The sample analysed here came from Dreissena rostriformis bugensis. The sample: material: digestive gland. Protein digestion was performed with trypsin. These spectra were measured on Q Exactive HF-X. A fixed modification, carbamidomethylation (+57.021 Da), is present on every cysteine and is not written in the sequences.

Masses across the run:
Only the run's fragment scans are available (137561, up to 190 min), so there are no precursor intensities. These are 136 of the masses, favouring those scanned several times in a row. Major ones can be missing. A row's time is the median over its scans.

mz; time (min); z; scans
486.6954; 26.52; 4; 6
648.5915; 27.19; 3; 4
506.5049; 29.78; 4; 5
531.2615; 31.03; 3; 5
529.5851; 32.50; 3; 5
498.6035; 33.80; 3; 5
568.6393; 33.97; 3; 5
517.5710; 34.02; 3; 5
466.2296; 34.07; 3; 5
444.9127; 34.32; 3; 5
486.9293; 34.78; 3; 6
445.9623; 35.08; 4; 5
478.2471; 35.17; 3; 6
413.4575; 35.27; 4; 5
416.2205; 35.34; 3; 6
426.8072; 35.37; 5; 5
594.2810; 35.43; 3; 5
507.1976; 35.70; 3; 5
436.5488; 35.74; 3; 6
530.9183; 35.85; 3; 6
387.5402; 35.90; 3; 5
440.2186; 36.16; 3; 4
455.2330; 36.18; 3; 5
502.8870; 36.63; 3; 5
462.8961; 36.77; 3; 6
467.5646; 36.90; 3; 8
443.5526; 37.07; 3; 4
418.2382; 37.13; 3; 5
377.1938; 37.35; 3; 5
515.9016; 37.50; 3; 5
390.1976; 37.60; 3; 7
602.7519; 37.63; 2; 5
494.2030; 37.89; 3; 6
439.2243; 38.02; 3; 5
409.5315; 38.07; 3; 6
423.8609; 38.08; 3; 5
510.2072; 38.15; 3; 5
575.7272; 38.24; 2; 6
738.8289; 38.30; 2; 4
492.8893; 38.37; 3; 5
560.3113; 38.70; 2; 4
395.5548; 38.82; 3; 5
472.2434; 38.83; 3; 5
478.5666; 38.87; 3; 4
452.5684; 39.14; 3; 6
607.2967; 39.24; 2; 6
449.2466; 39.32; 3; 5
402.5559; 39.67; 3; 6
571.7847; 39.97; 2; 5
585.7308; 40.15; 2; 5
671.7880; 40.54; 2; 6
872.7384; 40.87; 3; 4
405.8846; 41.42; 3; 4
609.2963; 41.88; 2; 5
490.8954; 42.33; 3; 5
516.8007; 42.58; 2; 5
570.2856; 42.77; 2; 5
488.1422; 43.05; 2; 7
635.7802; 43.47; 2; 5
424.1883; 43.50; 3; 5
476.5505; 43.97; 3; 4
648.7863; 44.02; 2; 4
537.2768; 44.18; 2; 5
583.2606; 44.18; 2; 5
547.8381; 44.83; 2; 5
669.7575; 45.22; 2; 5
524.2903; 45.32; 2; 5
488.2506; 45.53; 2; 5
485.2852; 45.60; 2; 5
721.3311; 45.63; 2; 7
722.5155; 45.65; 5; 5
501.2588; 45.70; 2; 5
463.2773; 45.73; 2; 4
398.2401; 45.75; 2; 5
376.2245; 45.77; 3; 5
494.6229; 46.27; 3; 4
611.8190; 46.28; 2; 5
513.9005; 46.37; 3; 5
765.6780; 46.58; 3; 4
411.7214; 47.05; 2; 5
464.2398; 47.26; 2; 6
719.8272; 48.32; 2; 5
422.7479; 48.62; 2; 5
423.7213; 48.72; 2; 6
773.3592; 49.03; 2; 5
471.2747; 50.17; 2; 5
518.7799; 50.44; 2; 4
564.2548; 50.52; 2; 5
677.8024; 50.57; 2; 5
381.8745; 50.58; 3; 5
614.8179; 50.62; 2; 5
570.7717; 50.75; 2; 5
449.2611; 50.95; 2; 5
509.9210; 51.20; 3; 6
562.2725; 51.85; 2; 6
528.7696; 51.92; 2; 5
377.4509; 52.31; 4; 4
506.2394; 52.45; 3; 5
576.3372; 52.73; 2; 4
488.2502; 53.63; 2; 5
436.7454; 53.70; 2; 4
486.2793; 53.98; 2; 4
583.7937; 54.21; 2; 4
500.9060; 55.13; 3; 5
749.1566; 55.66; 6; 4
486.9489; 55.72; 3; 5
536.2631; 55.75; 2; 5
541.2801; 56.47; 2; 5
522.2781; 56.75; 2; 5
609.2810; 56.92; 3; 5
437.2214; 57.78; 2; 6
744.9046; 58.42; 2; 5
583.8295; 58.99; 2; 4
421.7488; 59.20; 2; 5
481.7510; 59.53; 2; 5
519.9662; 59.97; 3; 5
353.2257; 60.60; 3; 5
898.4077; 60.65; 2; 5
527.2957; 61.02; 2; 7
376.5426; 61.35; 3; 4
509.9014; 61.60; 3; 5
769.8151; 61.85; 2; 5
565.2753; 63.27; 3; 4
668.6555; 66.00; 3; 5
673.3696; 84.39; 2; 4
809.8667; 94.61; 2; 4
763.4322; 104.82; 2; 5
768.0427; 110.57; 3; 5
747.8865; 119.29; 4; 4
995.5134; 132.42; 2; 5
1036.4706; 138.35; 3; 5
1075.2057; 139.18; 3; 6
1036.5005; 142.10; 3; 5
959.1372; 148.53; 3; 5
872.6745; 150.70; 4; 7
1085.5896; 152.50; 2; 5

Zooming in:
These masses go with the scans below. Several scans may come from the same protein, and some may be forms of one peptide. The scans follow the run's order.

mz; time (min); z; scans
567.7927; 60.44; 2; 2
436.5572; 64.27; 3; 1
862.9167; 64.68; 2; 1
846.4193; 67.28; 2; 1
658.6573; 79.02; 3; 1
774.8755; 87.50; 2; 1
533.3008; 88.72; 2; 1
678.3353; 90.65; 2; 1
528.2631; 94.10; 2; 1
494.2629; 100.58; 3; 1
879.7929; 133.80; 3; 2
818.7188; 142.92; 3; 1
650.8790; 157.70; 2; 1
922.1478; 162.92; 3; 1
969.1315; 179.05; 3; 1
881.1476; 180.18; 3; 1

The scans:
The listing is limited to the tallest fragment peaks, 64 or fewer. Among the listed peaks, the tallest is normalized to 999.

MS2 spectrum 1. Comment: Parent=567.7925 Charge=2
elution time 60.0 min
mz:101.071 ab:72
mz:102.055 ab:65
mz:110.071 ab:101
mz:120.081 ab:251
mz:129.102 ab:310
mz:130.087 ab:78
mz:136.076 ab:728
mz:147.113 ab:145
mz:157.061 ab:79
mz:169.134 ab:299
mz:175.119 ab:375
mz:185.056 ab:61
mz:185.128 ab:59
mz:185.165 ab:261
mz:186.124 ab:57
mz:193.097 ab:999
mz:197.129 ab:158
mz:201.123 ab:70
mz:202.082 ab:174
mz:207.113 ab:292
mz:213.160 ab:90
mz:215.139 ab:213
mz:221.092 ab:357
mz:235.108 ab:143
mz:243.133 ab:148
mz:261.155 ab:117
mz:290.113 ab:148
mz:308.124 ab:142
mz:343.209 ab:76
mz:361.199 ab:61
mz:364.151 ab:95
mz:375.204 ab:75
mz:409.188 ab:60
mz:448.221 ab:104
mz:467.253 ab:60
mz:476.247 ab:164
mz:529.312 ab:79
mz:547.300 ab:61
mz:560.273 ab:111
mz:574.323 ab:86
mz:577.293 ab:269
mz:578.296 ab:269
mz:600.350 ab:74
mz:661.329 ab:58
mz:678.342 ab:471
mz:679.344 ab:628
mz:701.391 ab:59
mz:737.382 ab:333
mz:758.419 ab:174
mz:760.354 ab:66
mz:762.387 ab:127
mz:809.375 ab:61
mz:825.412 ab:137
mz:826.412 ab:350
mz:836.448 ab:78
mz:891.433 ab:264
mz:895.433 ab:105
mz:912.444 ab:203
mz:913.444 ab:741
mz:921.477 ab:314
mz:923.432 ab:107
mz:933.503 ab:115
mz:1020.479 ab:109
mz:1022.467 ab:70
Likeliest peptide: SNPVYAEINK
Posterior probability: 0.99
Could also be: nothing close
Assigned peaks: E immonium (102.06), y1-H2O (129.10), y1-NH3 (130.09), Y immonium (136.08), y1 (147.11), b2-NH3 (185.06), b2 (202.08), y2 (261.16), y8++ (467.25), y5 (574.32), y6 (737.38), y7 (836.45), y8 (933.50)
Apparently also in the isolation window: GYSFTTTAER (2+, m/z 566.77): y1 (175.12), b2 (221.09), b3 (308.12), y4 (476.25), y5 (577.29), y6 (678.34), y7 (825.41), y8 (912.44)

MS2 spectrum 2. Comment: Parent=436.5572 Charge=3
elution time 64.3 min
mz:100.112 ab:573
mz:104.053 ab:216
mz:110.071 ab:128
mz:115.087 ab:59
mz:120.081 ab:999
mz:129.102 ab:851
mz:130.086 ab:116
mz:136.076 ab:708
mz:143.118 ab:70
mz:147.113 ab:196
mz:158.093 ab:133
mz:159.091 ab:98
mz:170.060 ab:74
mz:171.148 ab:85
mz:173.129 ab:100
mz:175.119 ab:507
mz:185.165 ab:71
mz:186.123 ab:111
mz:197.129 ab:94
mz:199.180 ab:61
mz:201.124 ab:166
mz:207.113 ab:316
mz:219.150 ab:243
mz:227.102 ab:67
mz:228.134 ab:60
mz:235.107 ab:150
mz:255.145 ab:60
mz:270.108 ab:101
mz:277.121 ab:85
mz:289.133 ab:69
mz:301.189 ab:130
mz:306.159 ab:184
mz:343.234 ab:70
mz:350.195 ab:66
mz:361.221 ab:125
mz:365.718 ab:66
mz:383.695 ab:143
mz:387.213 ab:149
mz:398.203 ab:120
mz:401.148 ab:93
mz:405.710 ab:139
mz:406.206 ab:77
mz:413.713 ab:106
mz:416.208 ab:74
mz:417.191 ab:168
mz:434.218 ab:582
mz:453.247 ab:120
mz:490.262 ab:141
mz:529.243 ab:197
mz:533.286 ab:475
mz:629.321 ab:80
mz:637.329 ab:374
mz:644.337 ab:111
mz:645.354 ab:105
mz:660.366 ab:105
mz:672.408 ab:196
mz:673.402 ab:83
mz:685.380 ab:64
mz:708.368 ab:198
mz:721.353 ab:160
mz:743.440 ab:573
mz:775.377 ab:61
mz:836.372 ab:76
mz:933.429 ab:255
Likeliest peptide: FVKPDGMVQMR
Posterior probability: 0.99
Could also be: nothing close
Assigned peaks: M immonium (104.05), F immonium (120.08), y1-NH3 (158.09), y1 (175.12), a2 (219.15), b4-NH3++ (228.13), internal PDG (270.11), y2-NH3 (289.13), y2 (306.16), internal KPDG (398.20), internal PDGM (401.15), y3-H2O (416.21), y3-NH3 (417.19), y3 (434.22), y4 (533.29), b6 (644.34), y6 (721.35), b7 (775.38), y7 (836.37), y8 (933.43)

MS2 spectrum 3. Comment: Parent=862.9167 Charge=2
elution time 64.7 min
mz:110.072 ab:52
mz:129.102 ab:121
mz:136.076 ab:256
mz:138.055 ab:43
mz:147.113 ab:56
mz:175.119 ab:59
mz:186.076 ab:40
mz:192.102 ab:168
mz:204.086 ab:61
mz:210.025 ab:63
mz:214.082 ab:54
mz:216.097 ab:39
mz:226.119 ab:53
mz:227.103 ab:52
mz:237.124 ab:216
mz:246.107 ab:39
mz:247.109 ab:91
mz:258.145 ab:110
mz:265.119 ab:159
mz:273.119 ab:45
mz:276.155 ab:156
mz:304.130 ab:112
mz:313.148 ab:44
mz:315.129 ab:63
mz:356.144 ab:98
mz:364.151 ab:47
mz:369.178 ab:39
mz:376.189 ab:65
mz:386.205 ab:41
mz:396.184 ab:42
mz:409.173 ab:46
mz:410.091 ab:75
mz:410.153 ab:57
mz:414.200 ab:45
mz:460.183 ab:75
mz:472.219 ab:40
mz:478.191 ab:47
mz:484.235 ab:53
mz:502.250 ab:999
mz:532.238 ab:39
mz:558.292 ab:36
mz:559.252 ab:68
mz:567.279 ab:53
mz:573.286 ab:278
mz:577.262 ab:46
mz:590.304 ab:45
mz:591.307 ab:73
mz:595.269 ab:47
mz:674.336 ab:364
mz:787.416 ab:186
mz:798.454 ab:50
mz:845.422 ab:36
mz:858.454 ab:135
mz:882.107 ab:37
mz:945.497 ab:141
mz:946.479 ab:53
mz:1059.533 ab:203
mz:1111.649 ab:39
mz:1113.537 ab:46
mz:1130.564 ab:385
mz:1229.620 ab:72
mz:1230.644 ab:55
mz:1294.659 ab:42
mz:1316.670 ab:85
Likeliest peptide: YTGSSVANSAITAPEEK
Posterior probability: 0.99
Could also be: nothing close
Assigned peaks: y1-H2O (129.10), Y immonium (136.08), y1 (147.11), internal PE (227.10), a2 (237.12), internal TGS (246.11), b2-H2O (247.11), y2-H2O (258.15), b2 (265.12), internal ANS (273.12), y2 (276.16), b3-H2O (304.13), internal PEE (356.14), internal NSAI (386.21), b4 (409.17), b5-H2O (478.19), y4-H2O (484.24), y4 (502.25), a6 (567.28), y5 (573.29), b6-H2O (577.26), b6 (595.27), y6 (674.34), y7 (787.42), y8 (858.45), y9 (945.50), y10 (1059.53), y11-NH3 (1113.54), y11 (1130.56), y12 (1229.62), y13 (1316.67)

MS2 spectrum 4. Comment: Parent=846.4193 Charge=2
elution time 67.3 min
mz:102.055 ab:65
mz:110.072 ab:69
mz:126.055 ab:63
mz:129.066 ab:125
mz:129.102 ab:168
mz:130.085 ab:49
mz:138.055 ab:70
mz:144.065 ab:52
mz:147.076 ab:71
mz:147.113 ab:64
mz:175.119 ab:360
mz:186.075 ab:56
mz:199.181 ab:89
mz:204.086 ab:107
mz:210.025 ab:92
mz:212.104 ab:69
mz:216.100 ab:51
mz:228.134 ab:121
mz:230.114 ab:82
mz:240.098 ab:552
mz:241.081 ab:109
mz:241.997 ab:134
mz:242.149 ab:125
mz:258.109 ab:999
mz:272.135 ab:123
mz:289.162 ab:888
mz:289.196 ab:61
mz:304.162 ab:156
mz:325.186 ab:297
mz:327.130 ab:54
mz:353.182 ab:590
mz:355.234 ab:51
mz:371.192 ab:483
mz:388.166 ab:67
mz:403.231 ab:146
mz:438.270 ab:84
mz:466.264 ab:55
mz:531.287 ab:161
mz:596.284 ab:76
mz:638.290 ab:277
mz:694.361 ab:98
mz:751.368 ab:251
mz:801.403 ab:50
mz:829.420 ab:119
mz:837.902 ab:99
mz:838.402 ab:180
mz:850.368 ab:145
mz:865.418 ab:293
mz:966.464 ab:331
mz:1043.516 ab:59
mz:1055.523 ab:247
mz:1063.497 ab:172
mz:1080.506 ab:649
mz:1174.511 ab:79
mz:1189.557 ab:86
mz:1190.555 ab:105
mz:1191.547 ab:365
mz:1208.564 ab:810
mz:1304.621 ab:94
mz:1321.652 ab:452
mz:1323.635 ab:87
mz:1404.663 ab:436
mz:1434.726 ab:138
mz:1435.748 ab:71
Likeliest peptide: EQIIQNTNGYQVER
Posterior probability: 0.99
Could also be: nothing close
Assigned peaks: a1 (102.06), y1 (175.12), internal NT (216.10), internal QV (228.13), a2 (230.11), b2-H2O (240.10), b2-NH3 (241.08), internal QI (242.15), b2 (258.11), y2 (304.16), b3-H2O (353.18), internal QII (355.23), b3 (371.19), y3 (403.23), b4-H2O (466.26), y4 (531.29), y6 (751.37), precursor-NH3++ (837.90), precursor-NH3++ M+1 (838.40), y7 (865.42), y8 (966.46), y9 (1080.51), y10-H2O (1190.56), y10-NH3 (1191.55), y10 (1208.56), y11-NH3 (1304.62), y11 (1321.65), y12 (1434.73)

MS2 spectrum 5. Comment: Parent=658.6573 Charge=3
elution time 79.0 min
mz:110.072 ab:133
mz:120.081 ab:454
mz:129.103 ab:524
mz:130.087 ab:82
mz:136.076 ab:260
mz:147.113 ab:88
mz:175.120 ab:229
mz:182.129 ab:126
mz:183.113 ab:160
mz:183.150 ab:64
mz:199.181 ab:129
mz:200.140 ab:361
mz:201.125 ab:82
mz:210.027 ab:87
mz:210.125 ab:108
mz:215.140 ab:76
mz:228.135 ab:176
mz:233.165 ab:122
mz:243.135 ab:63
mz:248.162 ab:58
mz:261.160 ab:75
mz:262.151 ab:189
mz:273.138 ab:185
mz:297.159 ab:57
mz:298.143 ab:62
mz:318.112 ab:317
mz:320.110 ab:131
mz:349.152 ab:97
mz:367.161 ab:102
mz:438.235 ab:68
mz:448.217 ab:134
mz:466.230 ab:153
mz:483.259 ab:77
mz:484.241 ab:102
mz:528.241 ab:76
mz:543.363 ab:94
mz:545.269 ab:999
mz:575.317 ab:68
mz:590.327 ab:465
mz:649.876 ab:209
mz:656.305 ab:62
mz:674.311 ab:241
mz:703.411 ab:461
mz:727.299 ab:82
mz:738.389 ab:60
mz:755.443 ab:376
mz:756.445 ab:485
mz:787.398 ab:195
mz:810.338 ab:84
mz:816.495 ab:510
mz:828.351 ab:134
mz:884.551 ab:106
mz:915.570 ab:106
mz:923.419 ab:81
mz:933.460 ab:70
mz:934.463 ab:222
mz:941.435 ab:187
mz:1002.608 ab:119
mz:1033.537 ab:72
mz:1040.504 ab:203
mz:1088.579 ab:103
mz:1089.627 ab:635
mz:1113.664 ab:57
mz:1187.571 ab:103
Likeliest peptide: TTSGDHQTIVFLEPGESR
Posterior probability: 0.99
Could also be: nothing close
Assigned peaks: H immonium (110.07), F immonium (120.08), y1 (175.12), y2 (262.15), y5++ (273.14), y4 (448.22), y5-NH3 (528.24), y5 (545.27), y6-H2O (656.31), y6 (674.31), b7 (727.30), y7 (787.40), b8-H2O (810.34), b8 (828.35), b9-H2O (923.42), y8 (934.46), b9 (941.44), y9 (1033.54), b10 (1040.50), b11 (1187.57)

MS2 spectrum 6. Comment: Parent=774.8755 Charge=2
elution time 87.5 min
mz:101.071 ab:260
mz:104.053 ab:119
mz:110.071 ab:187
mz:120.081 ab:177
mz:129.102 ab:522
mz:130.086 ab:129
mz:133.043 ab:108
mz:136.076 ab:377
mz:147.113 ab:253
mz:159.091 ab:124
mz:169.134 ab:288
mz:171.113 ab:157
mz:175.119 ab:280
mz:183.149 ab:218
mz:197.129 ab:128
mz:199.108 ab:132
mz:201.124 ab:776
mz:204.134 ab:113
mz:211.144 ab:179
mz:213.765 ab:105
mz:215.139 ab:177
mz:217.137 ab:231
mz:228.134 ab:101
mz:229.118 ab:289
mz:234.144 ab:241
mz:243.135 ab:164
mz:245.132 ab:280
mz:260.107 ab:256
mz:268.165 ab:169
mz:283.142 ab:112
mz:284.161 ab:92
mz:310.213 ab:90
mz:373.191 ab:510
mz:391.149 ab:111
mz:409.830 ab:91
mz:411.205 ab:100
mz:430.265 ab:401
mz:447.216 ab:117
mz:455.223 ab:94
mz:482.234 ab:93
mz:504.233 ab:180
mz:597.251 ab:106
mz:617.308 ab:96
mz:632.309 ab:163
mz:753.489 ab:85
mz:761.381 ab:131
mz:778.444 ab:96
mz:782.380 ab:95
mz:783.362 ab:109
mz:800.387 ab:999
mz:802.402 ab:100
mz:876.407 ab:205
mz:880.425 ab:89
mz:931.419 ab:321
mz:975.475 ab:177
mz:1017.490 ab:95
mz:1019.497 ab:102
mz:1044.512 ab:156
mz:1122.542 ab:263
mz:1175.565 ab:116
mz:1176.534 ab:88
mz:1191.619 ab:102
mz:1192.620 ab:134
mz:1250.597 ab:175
Likeliest peptide: IMQMLMPANAQDGK at M+1
Posterior probability: 0.99
Could also be: nothing close
Assigned peaks: Q immonium (101.07), M immonium (104.05), y1-H2O (129.10), y1-NH3 (130.09), y1 (147.11), y2 (204.13), a2 (217.14), b2 (245.13), internal PAN (283.14), b3 (373.19), internal MQM (391.15), y4 (447.22), internal PANAQ (482.23), b4 (504.23), b5 (617.31), y6 (632.31), y8-H2O (782.38), y8-NH3 (783.36), y8 (800.39), y9 (931.42), y10 (1044.51), y11 (1175.57)

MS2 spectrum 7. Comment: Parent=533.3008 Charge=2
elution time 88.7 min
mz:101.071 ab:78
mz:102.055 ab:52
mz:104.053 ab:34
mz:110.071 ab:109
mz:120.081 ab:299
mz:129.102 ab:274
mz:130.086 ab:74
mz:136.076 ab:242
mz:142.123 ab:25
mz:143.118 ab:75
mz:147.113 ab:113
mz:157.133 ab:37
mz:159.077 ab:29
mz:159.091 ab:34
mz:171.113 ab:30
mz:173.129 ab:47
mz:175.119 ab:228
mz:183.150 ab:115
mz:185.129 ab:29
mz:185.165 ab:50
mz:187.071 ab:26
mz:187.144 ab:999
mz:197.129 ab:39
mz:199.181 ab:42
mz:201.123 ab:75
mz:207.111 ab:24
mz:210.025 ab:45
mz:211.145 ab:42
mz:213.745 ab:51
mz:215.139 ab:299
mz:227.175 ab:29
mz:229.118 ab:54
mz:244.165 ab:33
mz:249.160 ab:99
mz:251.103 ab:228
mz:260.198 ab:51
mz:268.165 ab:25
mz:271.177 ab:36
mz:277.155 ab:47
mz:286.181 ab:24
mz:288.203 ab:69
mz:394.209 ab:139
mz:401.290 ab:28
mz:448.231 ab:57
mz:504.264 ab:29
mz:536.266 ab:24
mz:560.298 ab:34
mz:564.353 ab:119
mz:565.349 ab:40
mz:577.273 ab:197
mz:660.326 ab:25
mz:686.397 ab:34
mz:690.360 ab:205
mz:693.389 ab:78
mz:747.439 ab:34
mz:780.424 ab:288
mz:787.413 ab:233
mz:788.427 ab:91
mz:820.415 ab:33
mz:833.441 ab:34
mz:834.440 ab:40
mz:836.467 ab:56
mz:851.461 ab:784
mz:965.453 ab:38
Likeliest peptide: TLASEYLLR
Posterior probability: 0.99
Could also be: nothing close
Assigned peaks: E immonium (102.06), Y immonium (136.08), internal LA-CO (157.13), internal AS (159.08), y1 (175.12), internal LA (185.13), a2 (187.14), b2-H2O (197.13), internal LL-CO (199.18), b2 (215.14), internal LL (227.18), internal YL-CO (249.16), b3-H2O (268.17), y2-NH3 (271.18), internal YL (277.16), b3 (286.18), y2 (288.20), y3 (401.29), y4 (564.35), y5 (693.39), y6 (780.42), y7-H2O (833.44), y7-NH3 (834.44), y7 (851.46)

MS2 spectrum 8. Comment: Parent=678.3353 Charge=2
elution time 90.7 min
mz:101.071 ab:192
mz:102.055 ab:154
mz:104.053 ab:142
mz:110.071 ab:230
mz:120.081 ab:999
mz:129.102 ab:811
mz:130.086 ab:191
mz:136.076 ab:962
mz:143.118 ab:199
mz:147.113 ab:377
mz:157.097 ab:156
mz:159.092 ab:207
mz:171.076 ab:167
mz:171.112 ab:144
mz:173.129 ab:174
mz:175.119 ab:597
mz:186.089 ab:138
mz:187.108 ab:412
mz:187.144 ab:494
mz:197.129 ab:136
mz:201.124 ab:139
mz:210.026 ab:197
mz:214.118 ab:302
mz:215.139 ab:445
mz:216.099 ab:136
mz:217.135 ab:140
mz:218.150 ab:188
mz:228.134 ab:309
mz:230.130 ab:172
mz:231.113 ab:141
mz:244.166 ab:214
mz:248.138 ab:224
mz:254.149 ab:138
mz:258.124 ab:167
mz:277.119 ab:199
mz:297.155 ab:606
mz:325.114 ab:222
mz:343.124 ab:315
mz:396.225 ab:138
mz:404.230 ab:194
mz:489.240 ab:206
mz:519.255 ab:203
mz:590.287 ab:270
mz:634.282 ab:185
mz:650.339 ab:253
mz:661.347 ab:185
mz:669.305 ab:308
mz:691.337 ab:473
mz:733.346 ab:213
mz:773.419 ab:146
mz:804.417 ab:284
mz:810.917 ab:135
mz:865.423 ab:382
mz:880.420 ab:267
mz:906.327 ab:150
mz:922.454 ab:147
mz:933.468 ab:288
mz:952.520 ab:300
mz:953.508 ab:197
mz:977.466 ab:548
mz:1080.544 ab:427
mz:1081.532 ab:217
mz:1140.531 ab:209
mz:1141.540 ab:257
Likeliest peptide: QFFELTAENTR
Posterior probability: 0.99
Could also be: nothing close
Assigned peaks: a1 (101.07), E immonium (102.06), F immonium (120.08), y1 (175.12), a2 (248.14), b2-H2O (258.12), y4 (519.26), y5 (590.29), y6 (691.34), y7 (804.42), y8 (933.47), y9 (1080.54)

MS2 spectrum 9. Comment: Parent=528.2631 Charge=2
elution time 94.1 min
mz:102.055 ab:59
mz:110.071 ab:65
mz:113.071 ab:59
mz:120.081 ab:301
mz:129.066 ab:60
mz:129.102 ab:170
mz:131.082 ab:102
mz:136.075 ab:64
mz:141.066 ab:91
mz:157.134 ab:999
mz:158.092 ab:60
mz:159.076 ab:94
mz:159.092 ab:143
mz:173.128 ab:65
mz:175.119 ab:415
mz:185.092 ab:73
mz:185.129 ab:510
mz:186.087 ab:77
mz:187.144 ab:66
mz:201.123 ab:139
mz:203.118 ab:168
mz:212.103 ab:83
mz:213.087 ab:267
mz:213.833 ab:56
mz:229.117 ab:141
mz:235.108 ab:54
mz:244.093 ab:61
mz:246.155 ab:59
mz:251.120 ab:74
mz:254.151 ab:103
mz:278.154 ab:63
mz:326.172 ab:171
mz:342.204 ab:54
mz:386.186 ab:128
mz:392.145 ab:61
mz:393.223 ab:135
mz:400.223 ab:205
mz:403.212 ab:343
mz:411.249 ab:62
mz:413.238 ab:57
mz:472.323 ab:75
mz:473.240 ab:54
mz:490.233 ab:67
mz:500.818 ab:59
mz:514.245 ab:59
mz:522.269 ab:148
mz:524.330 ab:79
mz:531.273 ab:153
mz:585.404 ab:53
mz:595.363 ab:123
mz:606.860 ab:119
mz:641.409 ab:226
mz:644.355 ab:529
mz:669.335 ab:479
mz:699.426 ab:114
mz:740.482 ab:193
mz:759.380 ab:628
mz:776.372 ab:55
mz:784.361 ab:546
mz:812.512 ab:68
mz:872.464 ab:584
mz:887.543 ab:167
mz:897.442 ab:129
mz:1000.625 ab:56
Likeliest peptide: GTIDFEFAR
Posterior probability: 0.99
Could also be: nothing close
Assigned peaks: E immonium (102.06), F immonium (120.08), a2 (131.08), b2-H2O (141.07), y1-NH3 (158.09), b2 (159.08), y1 (175.12), y2 (246.16), b3-H2O (254.15), internal DFE (392.15), y3 (393.22), y4 (522.27), y5 (669.34), y6 (784.36), y7 (897.44)
Apparently also in the isolation window: ALLDIQPMR (2+, m/z 528.80): b2 (185.13), y3 (403.21), b4 (413.24), y4 (531.27), y5 (644.36), y6 (759.38), y7 (872.46)

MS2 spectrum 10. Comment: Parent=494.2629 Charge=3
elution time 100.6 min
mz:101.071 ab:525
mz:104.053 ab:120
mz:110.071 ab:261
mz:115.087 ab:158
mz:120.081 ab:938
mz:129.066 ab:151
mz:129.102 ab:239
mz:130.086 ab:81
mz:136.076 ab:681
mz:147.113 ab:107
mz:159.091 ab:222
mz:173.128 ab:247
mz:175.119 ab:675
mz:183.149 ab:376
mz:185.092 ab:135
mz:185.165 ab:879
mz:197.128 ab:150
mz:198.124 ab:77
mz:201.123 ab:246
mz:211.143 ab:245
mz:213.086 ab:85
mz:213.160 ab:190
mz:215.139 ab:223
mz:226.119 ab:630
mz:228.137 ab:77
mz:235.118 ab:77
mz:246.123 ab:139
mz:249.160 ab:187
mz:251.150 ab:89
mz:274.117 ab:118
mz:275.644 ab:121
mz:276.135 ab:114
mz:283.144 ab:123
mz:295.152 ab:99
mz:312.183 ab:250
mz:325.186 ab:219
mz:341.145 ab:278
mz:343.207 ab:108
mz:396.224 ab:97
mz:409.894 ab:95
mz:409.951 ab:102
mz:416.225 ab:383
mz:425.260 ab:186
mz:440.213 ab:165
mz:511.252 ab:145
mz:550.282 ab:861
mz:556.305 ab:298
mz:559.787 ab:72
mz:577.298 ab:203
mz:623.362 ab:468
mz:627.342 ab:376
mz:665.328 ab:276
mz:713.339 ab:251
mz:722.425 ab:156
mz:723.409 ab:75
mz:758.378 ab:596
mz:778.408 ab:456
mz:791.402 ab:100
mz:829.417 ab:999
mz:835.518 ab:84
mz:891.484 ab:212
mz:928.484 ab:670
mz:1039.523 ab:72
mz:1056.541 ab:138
Likeliest peptide: IVDPQVAMAMLHR
Posterior probability: 0.99
Could also be: nothing close
Assigned peaks: Q immonium (101.07), M immonium (104.05), H immonium (110.07), y1 (175.12), a2 (185.17), b2 (213.16), y2-NH3 (295.15), y2 (312.18), internal PQV (325.19), internal DPQ (341.15), internal PQVA (396.22), y3 (425.26), internal VDPQ (440.21), y4 (556.31), y10++ (577.30), y5 (627.34), b7 (723.41), y6 (758.38), y7 (829.42), y8 (928.48), y9-NH3 (1039.52), b10 (1056.54)

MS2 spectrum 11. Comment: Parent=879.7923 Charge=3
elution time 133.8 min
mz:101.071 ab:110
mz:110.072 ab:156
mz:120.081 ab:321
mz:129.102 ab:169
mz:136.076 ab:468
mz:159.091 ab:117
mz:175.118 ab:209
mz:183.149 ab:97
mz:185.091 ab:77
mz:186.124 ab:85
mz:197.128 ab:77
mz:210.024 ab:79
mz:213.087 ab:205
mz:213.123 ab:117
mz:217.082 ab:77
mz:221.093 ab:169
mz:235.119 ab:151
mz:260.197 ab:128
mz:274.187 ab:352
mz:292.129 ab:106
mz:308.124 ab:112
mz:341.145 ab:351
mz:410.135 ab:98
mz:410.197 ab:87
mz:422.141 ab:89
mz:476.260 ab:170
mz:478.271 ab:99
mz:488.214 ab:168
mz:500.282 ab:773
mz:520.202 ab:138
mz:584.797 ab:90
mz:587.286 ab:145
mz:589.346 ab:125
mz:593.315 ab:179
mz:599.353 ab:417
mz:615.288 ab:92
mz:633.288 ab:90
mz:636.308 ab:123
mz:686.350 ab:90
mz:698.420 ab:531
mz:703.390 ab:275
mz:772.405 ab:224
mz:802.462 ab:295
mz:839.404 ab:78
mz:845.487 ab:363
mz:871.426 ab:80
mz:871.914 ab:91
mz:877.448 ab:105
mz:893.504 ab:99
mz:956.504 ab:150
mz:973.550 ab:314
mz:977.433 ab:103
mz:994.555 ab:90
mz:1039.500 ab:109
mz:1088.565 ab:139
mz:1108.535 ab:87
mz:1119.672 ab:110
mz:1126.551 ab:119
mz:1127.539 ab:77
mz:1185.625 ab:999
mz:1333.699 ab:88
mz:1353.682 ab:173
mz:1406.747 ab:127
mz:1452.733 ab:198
Likeliest peptide: YGSETIPHLQINVPDQFVVPEVR
Posterior probability: 0.99
Could also be: nothing close
Assigned peaks: Q immonium (101.07), H immonium (110.07), F immonium (120.08), Y immonium (136.08), y1 (175.12), internal PD-CO (185.09), internal VP (197.13), internal PD (213.09), internal SE (217.08), b2 (221.09), internal PH (235.12), y2 (274.19), b3 (308.12), internal PDQ (341.15), internal PHLQ (476.26), y8-H2O++ (478.27), internal PDQF (488.21), y4 (500.28), b5-H2O (520.20), y10-NH3++ (584.80), internal PDQFV (587.29), internal PHLQI (589.35), y10++ (593.32), y5 (599.35), b6-H2O (633.29), internal PDQFVV (686.35), y6 (698.42), internal PHLQIN (703.39), y7 (845.49), y8 (973.55), y9 (1088.57), b10-H2O (1108.54), b10 (1126.55), y10 (1185.63), b12 (1353.68), b13 (1452.73)

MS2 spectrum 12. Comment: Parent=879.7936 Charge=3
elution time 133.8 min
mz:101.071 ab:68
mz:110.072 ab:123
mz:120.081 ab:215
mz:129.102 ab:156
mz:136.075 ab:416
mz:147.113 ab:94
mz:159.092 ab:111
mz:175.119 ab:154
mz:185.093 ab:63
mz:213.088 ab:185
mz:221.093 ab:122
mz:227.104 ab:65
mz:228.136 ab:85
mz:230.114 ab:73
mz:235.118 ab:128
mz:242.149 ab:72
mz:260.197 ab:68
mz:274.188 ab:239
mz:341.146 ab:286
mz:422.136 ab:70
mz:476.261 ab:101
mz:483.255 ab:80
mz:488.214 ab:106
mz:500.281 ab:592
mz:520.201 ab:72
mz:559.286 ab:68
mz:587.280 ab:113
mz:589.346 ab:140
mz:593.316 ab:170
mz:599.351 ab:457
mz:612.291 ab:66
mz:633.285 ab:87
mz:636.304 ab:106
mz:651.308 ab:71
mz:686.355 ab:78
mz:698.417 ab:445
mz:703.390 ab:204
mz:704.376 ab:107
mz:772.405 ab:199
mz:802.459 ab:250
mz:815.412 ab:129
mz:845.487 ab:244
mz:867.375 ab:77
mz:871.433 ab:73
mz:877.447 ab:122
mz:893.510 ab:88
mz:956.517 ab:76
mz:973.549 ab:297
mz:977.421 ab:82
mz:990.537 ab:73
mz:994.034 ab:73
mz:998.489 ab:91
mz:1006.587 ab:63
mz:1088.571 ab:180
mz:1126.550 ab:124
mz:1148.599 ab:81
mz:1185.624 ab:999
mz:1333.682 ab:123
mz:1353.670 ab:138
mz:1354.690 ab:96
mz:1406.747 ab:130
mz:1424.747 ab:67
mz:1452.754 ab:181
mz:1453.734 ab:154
The same precursor as scan 11 and at about the same time. Shared peaks include scan 11's y4, y5, y6, y7, y8, y9, y10 and y10++.
Likeliest peptide: YGSETIPHLQINVPDQFVVPEVR
Posterior probability: 0.99
Could also be: nothing close
Assigned peaks: Q immonium (101.07), H immonium (110.07), F immonium (120.08), Y immonium (136.08), y1 (175.12), internal PD-CO (185.09), internal PD (213.09), b2 (221.09), internal PE (227.10), internal IN (228.14), internal PH (235.12), internal LQ (242.15), y2 (274.19), internal PDQ (341.15), internal PHLQ (476.26), y4-NH3 (483.26), internal PDQF (488.21), y4 (500.28), b5-H2O (520.20), internal PDQFV (587.28), internal PHLQI (589.35), y10++ (593.32), y5 (599.35), b6-H2O (633.29), b6 (651.31), y6 (698.42), internal PHLQIN (703.39), y7 (845.49), y8-NH3 (956.52), y8 (973.55), y17++ (994.03), b9 (998.49), y9 (1088.57), b10 (1126.55), y10 (1185.62), b12 (1353.67), a13 (1424.75), b13 (1452.75)

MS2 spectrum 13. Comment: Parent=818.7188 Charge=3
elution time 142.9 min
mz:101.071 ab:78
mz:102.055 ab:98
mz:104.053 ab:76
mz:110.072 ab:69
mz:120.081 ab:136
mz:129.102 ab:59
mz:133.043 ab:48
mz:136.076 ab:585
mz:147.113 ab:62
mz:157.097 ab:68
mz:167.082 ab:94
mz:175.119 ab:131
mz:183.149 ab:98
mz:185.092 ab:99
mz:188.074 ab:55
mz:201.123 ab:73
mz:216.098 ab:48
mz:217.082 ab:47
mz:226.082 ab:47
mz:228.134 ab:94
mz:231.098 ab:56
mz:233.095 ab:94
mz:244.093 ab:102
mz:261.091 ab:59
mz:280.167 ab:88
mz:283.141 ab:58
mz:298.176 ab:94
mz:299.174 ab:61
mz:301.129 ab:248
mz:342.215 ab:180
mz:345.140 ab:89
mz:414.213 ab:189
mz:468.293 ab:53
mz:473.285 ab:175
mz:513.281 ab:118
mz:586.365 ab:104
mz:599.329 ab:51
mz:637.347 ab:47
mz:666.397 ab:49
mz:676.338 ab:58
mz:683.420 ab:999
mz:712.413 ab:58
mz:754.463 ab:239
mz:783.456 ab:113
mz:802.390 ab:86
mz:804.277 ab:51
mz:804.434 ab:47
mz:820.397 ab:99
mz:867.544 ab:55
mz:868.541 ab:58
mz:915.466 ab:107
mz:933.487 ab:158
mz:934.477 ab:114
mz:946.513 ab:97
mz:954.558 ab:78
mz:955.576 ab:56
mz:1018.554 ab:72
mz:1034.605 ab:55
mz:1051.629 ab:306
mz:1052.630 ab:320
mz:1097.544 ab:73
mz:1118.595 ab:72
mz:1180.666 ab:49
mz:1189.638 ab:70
Likeliest peptide: MEQS[+27.9949]NDAYAVQATAYALMAHIK
Posterior probability: 0.35
Could also be: nothing close
Assigned peaks: Q immonium (101.07), E immonium (102.06), M immonium (104.05), H immonium (110.07), y1-H2O (129.10), Y immonium (136.08), y1 (147.11), a2 (233.10), b2 (261.09), y4 (468.29), y5 (599.33), y6 (712.41), y7 (783.46), b7 (804.28), y8 (946.51), y20++ (1097.54), y10 (1118.60), y11 (1189.64)

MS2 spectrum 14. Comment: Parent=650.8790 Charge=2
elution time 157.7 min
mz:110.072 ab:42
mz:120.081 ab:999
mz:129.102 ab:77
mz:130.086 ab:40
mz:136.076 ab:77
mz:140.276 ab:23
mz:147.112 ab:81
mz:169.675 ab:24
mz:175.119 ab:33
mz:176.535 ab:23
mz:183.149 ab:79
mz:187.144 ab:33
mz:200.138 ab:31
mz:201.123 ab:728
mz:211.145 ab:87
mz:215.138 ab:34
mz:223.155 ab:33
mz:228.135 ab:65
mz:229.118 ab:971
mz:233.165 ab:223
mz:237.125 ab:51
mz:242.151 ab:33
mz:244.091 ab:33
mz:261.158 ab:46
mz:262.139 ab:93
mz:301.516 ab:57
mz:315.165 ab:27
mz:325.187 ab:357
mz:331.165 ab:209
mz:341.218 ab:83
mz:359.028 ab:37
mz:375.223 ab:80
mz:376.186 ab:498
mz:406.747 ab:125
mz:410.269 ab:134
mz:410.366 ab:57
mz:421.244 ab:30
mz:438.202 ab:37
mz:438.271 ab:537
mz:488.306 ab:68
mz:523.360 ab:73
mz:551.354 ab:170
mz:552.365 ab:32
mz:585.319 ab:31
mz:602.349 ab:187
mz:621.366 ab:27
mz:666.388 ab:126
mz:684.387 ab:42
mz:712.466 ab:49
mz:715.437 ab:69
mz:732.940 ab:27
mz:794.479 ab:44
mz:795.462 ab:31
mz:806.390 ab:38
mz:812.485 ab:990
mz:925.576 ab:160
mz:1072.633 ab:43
Likeliest peptide: DLFIPINLIDK
Posterior probability: 0.99
Could also be: nothing close
Assigned peaks: F immonium (120.08), y1-H2O (129.10), y1-NH3 (130.09), y1 (147.11), internal IP-CO (183.15), internal IN-CO (200.14), a2 (201.12), internal IP (211.15), internal IN (228.14), b2 (229.12), internal LF-CO (233.17), internal LF (261.16), y2 (262.14), internal PIN (325.19), internal INL (341.22), y3 (375.22), b3 (376.19), y7++ (406.75), internal IPIN (438.27), y4 (488.31), internal PINLI (551.35), y5-NH3 (585.32), y5 (602.35), y6 (715.44), y7-H2O (794.48), y7-NH3 (795.46), y7 (812.49), y8 (925.58), y9 (1072.63)

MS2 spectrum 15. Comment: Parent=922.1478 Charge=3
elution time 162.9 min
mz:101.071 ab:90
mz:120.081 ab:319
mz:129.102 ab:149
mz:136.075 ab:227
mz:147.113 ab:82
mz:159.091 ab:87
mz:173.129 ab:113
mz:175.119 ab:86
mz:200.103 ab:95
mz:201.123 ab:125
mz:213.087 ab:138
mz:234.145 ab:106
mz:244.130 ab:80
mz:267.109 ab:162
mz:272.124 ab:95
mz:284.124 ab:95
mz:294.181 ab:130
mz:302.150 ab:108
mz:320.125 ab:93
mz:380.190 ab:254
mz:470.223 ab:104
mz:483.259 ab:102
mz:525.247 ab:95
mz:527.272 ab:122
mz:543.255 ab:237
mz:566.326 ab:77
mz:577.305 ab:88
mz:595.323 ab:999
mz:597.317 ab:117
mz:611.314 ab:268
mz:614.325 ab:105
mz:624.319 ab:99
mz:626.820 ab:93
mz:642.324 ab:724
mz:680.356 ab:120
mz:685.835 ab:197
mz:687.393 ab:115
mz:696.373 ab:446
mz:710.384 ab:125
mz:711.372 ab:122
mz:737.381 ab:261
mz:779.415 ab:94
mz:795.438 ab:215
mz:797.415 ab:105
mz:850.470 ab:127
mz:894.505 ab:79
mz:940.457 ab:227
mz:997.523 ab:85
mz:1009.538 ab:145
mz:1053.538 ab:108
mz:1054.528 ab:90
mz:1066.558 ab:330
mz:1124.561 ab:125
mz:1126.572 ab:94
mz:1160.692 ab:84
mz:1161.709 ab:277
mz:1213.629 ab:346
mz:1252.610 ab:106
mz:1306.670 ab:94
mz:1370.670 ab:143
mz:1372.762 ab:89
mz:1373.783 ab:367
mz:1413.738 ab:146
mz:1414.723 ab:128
Likeliest peptide: EHLYVPGSGLAQVSLFGDVVTPGFFK
Posterior probability: 0.99
Could also be: nothing close
Assigned peaks: Q immonium (101.07), F immonium (120.08), y1-H2O (129.10), Y immonium (136.08), y1 (147.11), internal SL-CO (173.13), internal AQ (200.10), internal SL (201.12), b2 (267.11), internal GDV (272.12), y2 (294.18), internal PGF (302.15), internal FGD (320.13), b3 (380.19), internal PGSGLA (483.26), b4-H2O (525.25), b10++ (527.27), b4 (543.26), y5 (595.32), a5 (614.33), b5-H2O (624.32), b12++ (626.82), b5 (642.32), y6 (696.37), y7 (795.44), y8 (894.51), b9 (940.46), y9 (1009.54), b10 (1053.54), y10 (1066.56), b11 (1124.56), y11 (1213.63), y13 (1413.74)
Apparently also in the isolation window: GGGSIVLVSSFAGYTPM[+15.9949]EFLGPYSVSK (3+, m/z 922.79): y2 (234.15), y6 (680.36), y7 (737.38), y8 (850.47), y10 (1126.57), y12 (1370.67)

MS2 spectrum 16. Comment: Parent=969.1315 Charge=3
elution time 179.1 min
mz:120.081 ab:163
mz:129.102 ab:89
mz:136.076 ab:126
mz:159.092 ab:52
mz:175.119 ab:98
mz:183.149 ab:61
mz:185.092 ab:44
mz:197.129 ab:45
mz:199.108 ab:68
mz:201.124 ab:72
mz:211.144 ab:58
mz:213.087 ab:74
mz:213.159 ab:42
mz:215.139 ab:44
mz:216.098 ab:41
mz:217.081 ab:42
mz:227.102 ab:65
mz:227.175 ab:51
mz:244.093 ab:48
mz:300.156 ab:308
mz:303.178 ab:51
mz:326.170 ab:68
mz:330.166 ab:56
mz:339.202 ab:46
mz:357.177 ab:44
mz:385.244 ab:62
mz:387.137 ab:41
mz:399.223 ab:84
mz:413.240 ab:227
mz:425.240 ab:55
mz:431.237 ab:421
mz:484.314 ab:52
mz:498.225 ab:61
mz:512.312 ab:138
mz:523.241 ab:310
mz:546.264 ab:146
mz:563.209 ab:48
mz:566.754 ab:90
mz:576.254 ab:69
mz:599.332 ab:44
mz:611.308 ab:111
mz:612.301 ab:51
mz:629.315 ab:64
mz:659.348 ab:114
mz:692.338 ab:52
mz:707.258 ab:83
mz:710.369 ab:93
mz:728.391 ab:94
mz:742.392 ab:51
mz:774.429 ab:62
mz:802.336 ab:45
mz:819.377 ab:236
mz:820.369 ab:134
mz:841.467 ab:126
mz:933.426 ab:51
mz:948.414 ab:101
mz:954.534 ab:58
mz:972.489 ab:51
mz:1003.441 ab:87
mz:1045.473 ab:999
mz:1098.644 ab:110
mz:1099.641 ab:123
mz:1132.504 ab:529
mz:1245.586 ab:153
Likeliest peptide: ADILVSELLGSFGDNELSPECLDGAQR
Posterior probability: 0.99
Could also be: nothing close
Assigned peaks: F immonium (120.08), y1 (175.12), internal SP (185.09), internal PE-CO (199.11), internal LS (201.12), internal LV (213.16), internal NE-CO (216.10), internal SE (217.08), internal PE (227.10), internal IL (227.18), internal NE (244.09), b3 (300.16), y2 (303.18), internal SEL (330.17), internal NEL (357.18), a4 (385.24), internal PEC (387.14), b4 (413.24), y4 (431.24), a5 (484.31), b5 (512.31), y9++ (523.24), y5 (546.26), y10++ (566.75), y6 (659.35), b7-H2O (710.37), y7 (819.38), b8 (841.47), y8 (948.41), y9 (1045.47), y10 (1132.50), y11 (1245.59)

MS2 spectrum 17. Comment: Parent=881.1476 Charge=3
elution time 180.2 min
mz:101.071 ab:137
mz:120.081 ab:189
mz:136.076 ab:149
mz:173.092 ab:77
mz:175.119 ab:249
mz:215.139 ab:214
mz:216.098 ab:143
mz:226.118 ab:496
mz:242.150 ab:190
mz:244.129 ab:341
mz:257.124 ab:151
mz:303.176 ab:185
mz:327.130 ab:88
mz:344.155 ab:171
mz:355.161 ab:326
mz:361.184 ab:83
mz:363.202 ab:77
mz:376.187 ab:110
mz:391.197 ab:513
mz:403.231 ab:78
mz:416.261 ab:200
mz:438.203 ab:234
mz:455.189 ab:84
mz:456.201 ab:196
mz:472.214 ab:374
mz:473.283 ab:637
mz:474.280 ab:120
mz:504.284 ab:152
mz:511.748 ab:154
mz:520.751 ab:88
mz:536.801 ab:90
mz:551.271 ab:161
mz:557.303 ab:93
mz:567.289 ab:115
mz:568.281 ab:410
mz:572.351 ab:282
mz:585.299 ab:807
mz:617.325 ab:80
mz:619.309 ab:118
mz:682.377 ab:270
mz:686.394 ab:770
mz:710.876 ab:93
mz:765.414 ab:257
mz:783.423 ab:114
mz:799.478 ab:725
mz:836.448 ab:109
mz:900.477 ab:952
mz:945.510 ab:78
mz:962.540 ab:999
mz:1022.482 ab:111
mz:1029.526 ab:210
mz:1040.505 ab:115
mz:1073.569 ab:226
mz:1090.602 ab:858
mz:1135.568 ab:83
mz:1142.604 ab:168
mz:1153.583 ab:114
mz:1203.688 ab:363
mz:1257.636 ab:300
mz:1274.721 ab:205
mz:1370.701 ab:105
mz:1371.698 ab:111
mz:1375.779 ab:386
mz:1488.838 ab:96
Likeliest peptide: TNQQLPQETLITALQYLNVGLQR
Posterior probability: 0.99
Could also be: nothing close
Assigned peaks: Q immonium (101.07), Y immonium (136.08), internal TA (173.09), y1 (175.12), internal TL (215.14), b2 (216.10), internal PQ (226.12), internal QL (242.15), internal QQ (257.12), y2 (303.18), b3-NH3 (327.13), b3 (344.16), internal PQE (355.16), internal YLN (391.20), y3 (416.26), b4-NH3 (455.19), b4 (472.21), y4 (473.28), a5 (557.30), b5-H2O (567.29), y5 (572.35), b5 (585.30), internal PQETLI (682.38), y6 (686.39), y7 (799.48), y8-NH3 (945.51), y8 (962.54), b9-H2O (1022.48), b9 (1040.51), y9-NH3 (1073.57), y9 (1090.60), b10-H2O (1135.57), b10 (1153.58), y10 (1203.69), y11 (1274.72), y12 (1375.78)

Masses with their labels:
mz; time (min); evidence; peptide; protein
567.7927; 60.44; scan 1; SNPVYAEINK; CD109 antigen (A0A9D4E4W8)
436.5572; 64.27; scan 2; FVKPDGMVQMR; CD109 antigen (A0A9D4E4W8)
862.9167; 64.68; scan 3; YTGSSVANSAITAPEEK; CD109 antigen (A0A9D4E4W8)
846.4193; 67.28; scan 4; EQIIQNTNGYQVER; CD109 antigen (A0A9D4E4W8)
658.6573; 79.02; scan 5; TTSGDHQTIVFLEPGESR; CD109 antigen (A0A9D4E4W8)
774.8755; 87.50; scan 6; IMQMLMPANAQDGK at M+1; CD109 antigen (A0A9D4E4W8)
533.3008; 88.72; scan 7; TLASEYLLR; CD109 antigen (A0A9D4E4W8)
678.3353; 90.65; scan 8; QFFELTAENTR; CD109 antigen (A0A9D4E4W8)
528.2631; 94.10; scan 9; GTIDFEFAR; CD109 antigen (A0A9D4E4W8)
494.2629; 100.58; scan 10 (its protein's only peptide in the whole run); IVDPQVAMAMLHR; RRM domain-containing protein (A0A9D4K041) (rests on one peptide)
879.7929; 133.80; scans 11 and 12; YGSETIPHLQINVPDQFVVPEVR; CD109 antigen (A0A9D4E4W8)
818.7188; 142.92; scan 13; MEQS[+27.9949]NDAYAVQATAYALMAHIK (only a guess); CD109 antigen (A0A9D4E4W8), if the peptide is right
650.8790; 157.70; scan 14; DLFIPINLIDK; CD109 antigen (A0A9D4E4W8)
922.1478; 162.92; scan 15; EHLYVPGSGLAQVSLFGDVVTPGFFK; CD109 antigen (A0A9D4E4W8)
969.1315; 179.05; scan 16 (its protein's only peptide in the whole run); ADILVSELLGSFGDNELSPECLDGAQR; Protein arginine N-methyltransferase 5 (A0A9D4H2X1) (rests on one peptide)
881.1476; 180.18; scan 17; TNQQLPQETLITALQYLNVGLQR; a variant or close relative of CD109 antigen (A0A9D4E4W8)

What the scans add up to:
- Scans 1, 2, 3, 4, 5, 6, 7, 8, 9, 11, 12, 14, 15 and 17: 13 peptides of CD109 antigen (DPMN_173336, A0A9D4E4W8, Dreissena polymorpha) or of its close relatives. Scan 13 may belong here too.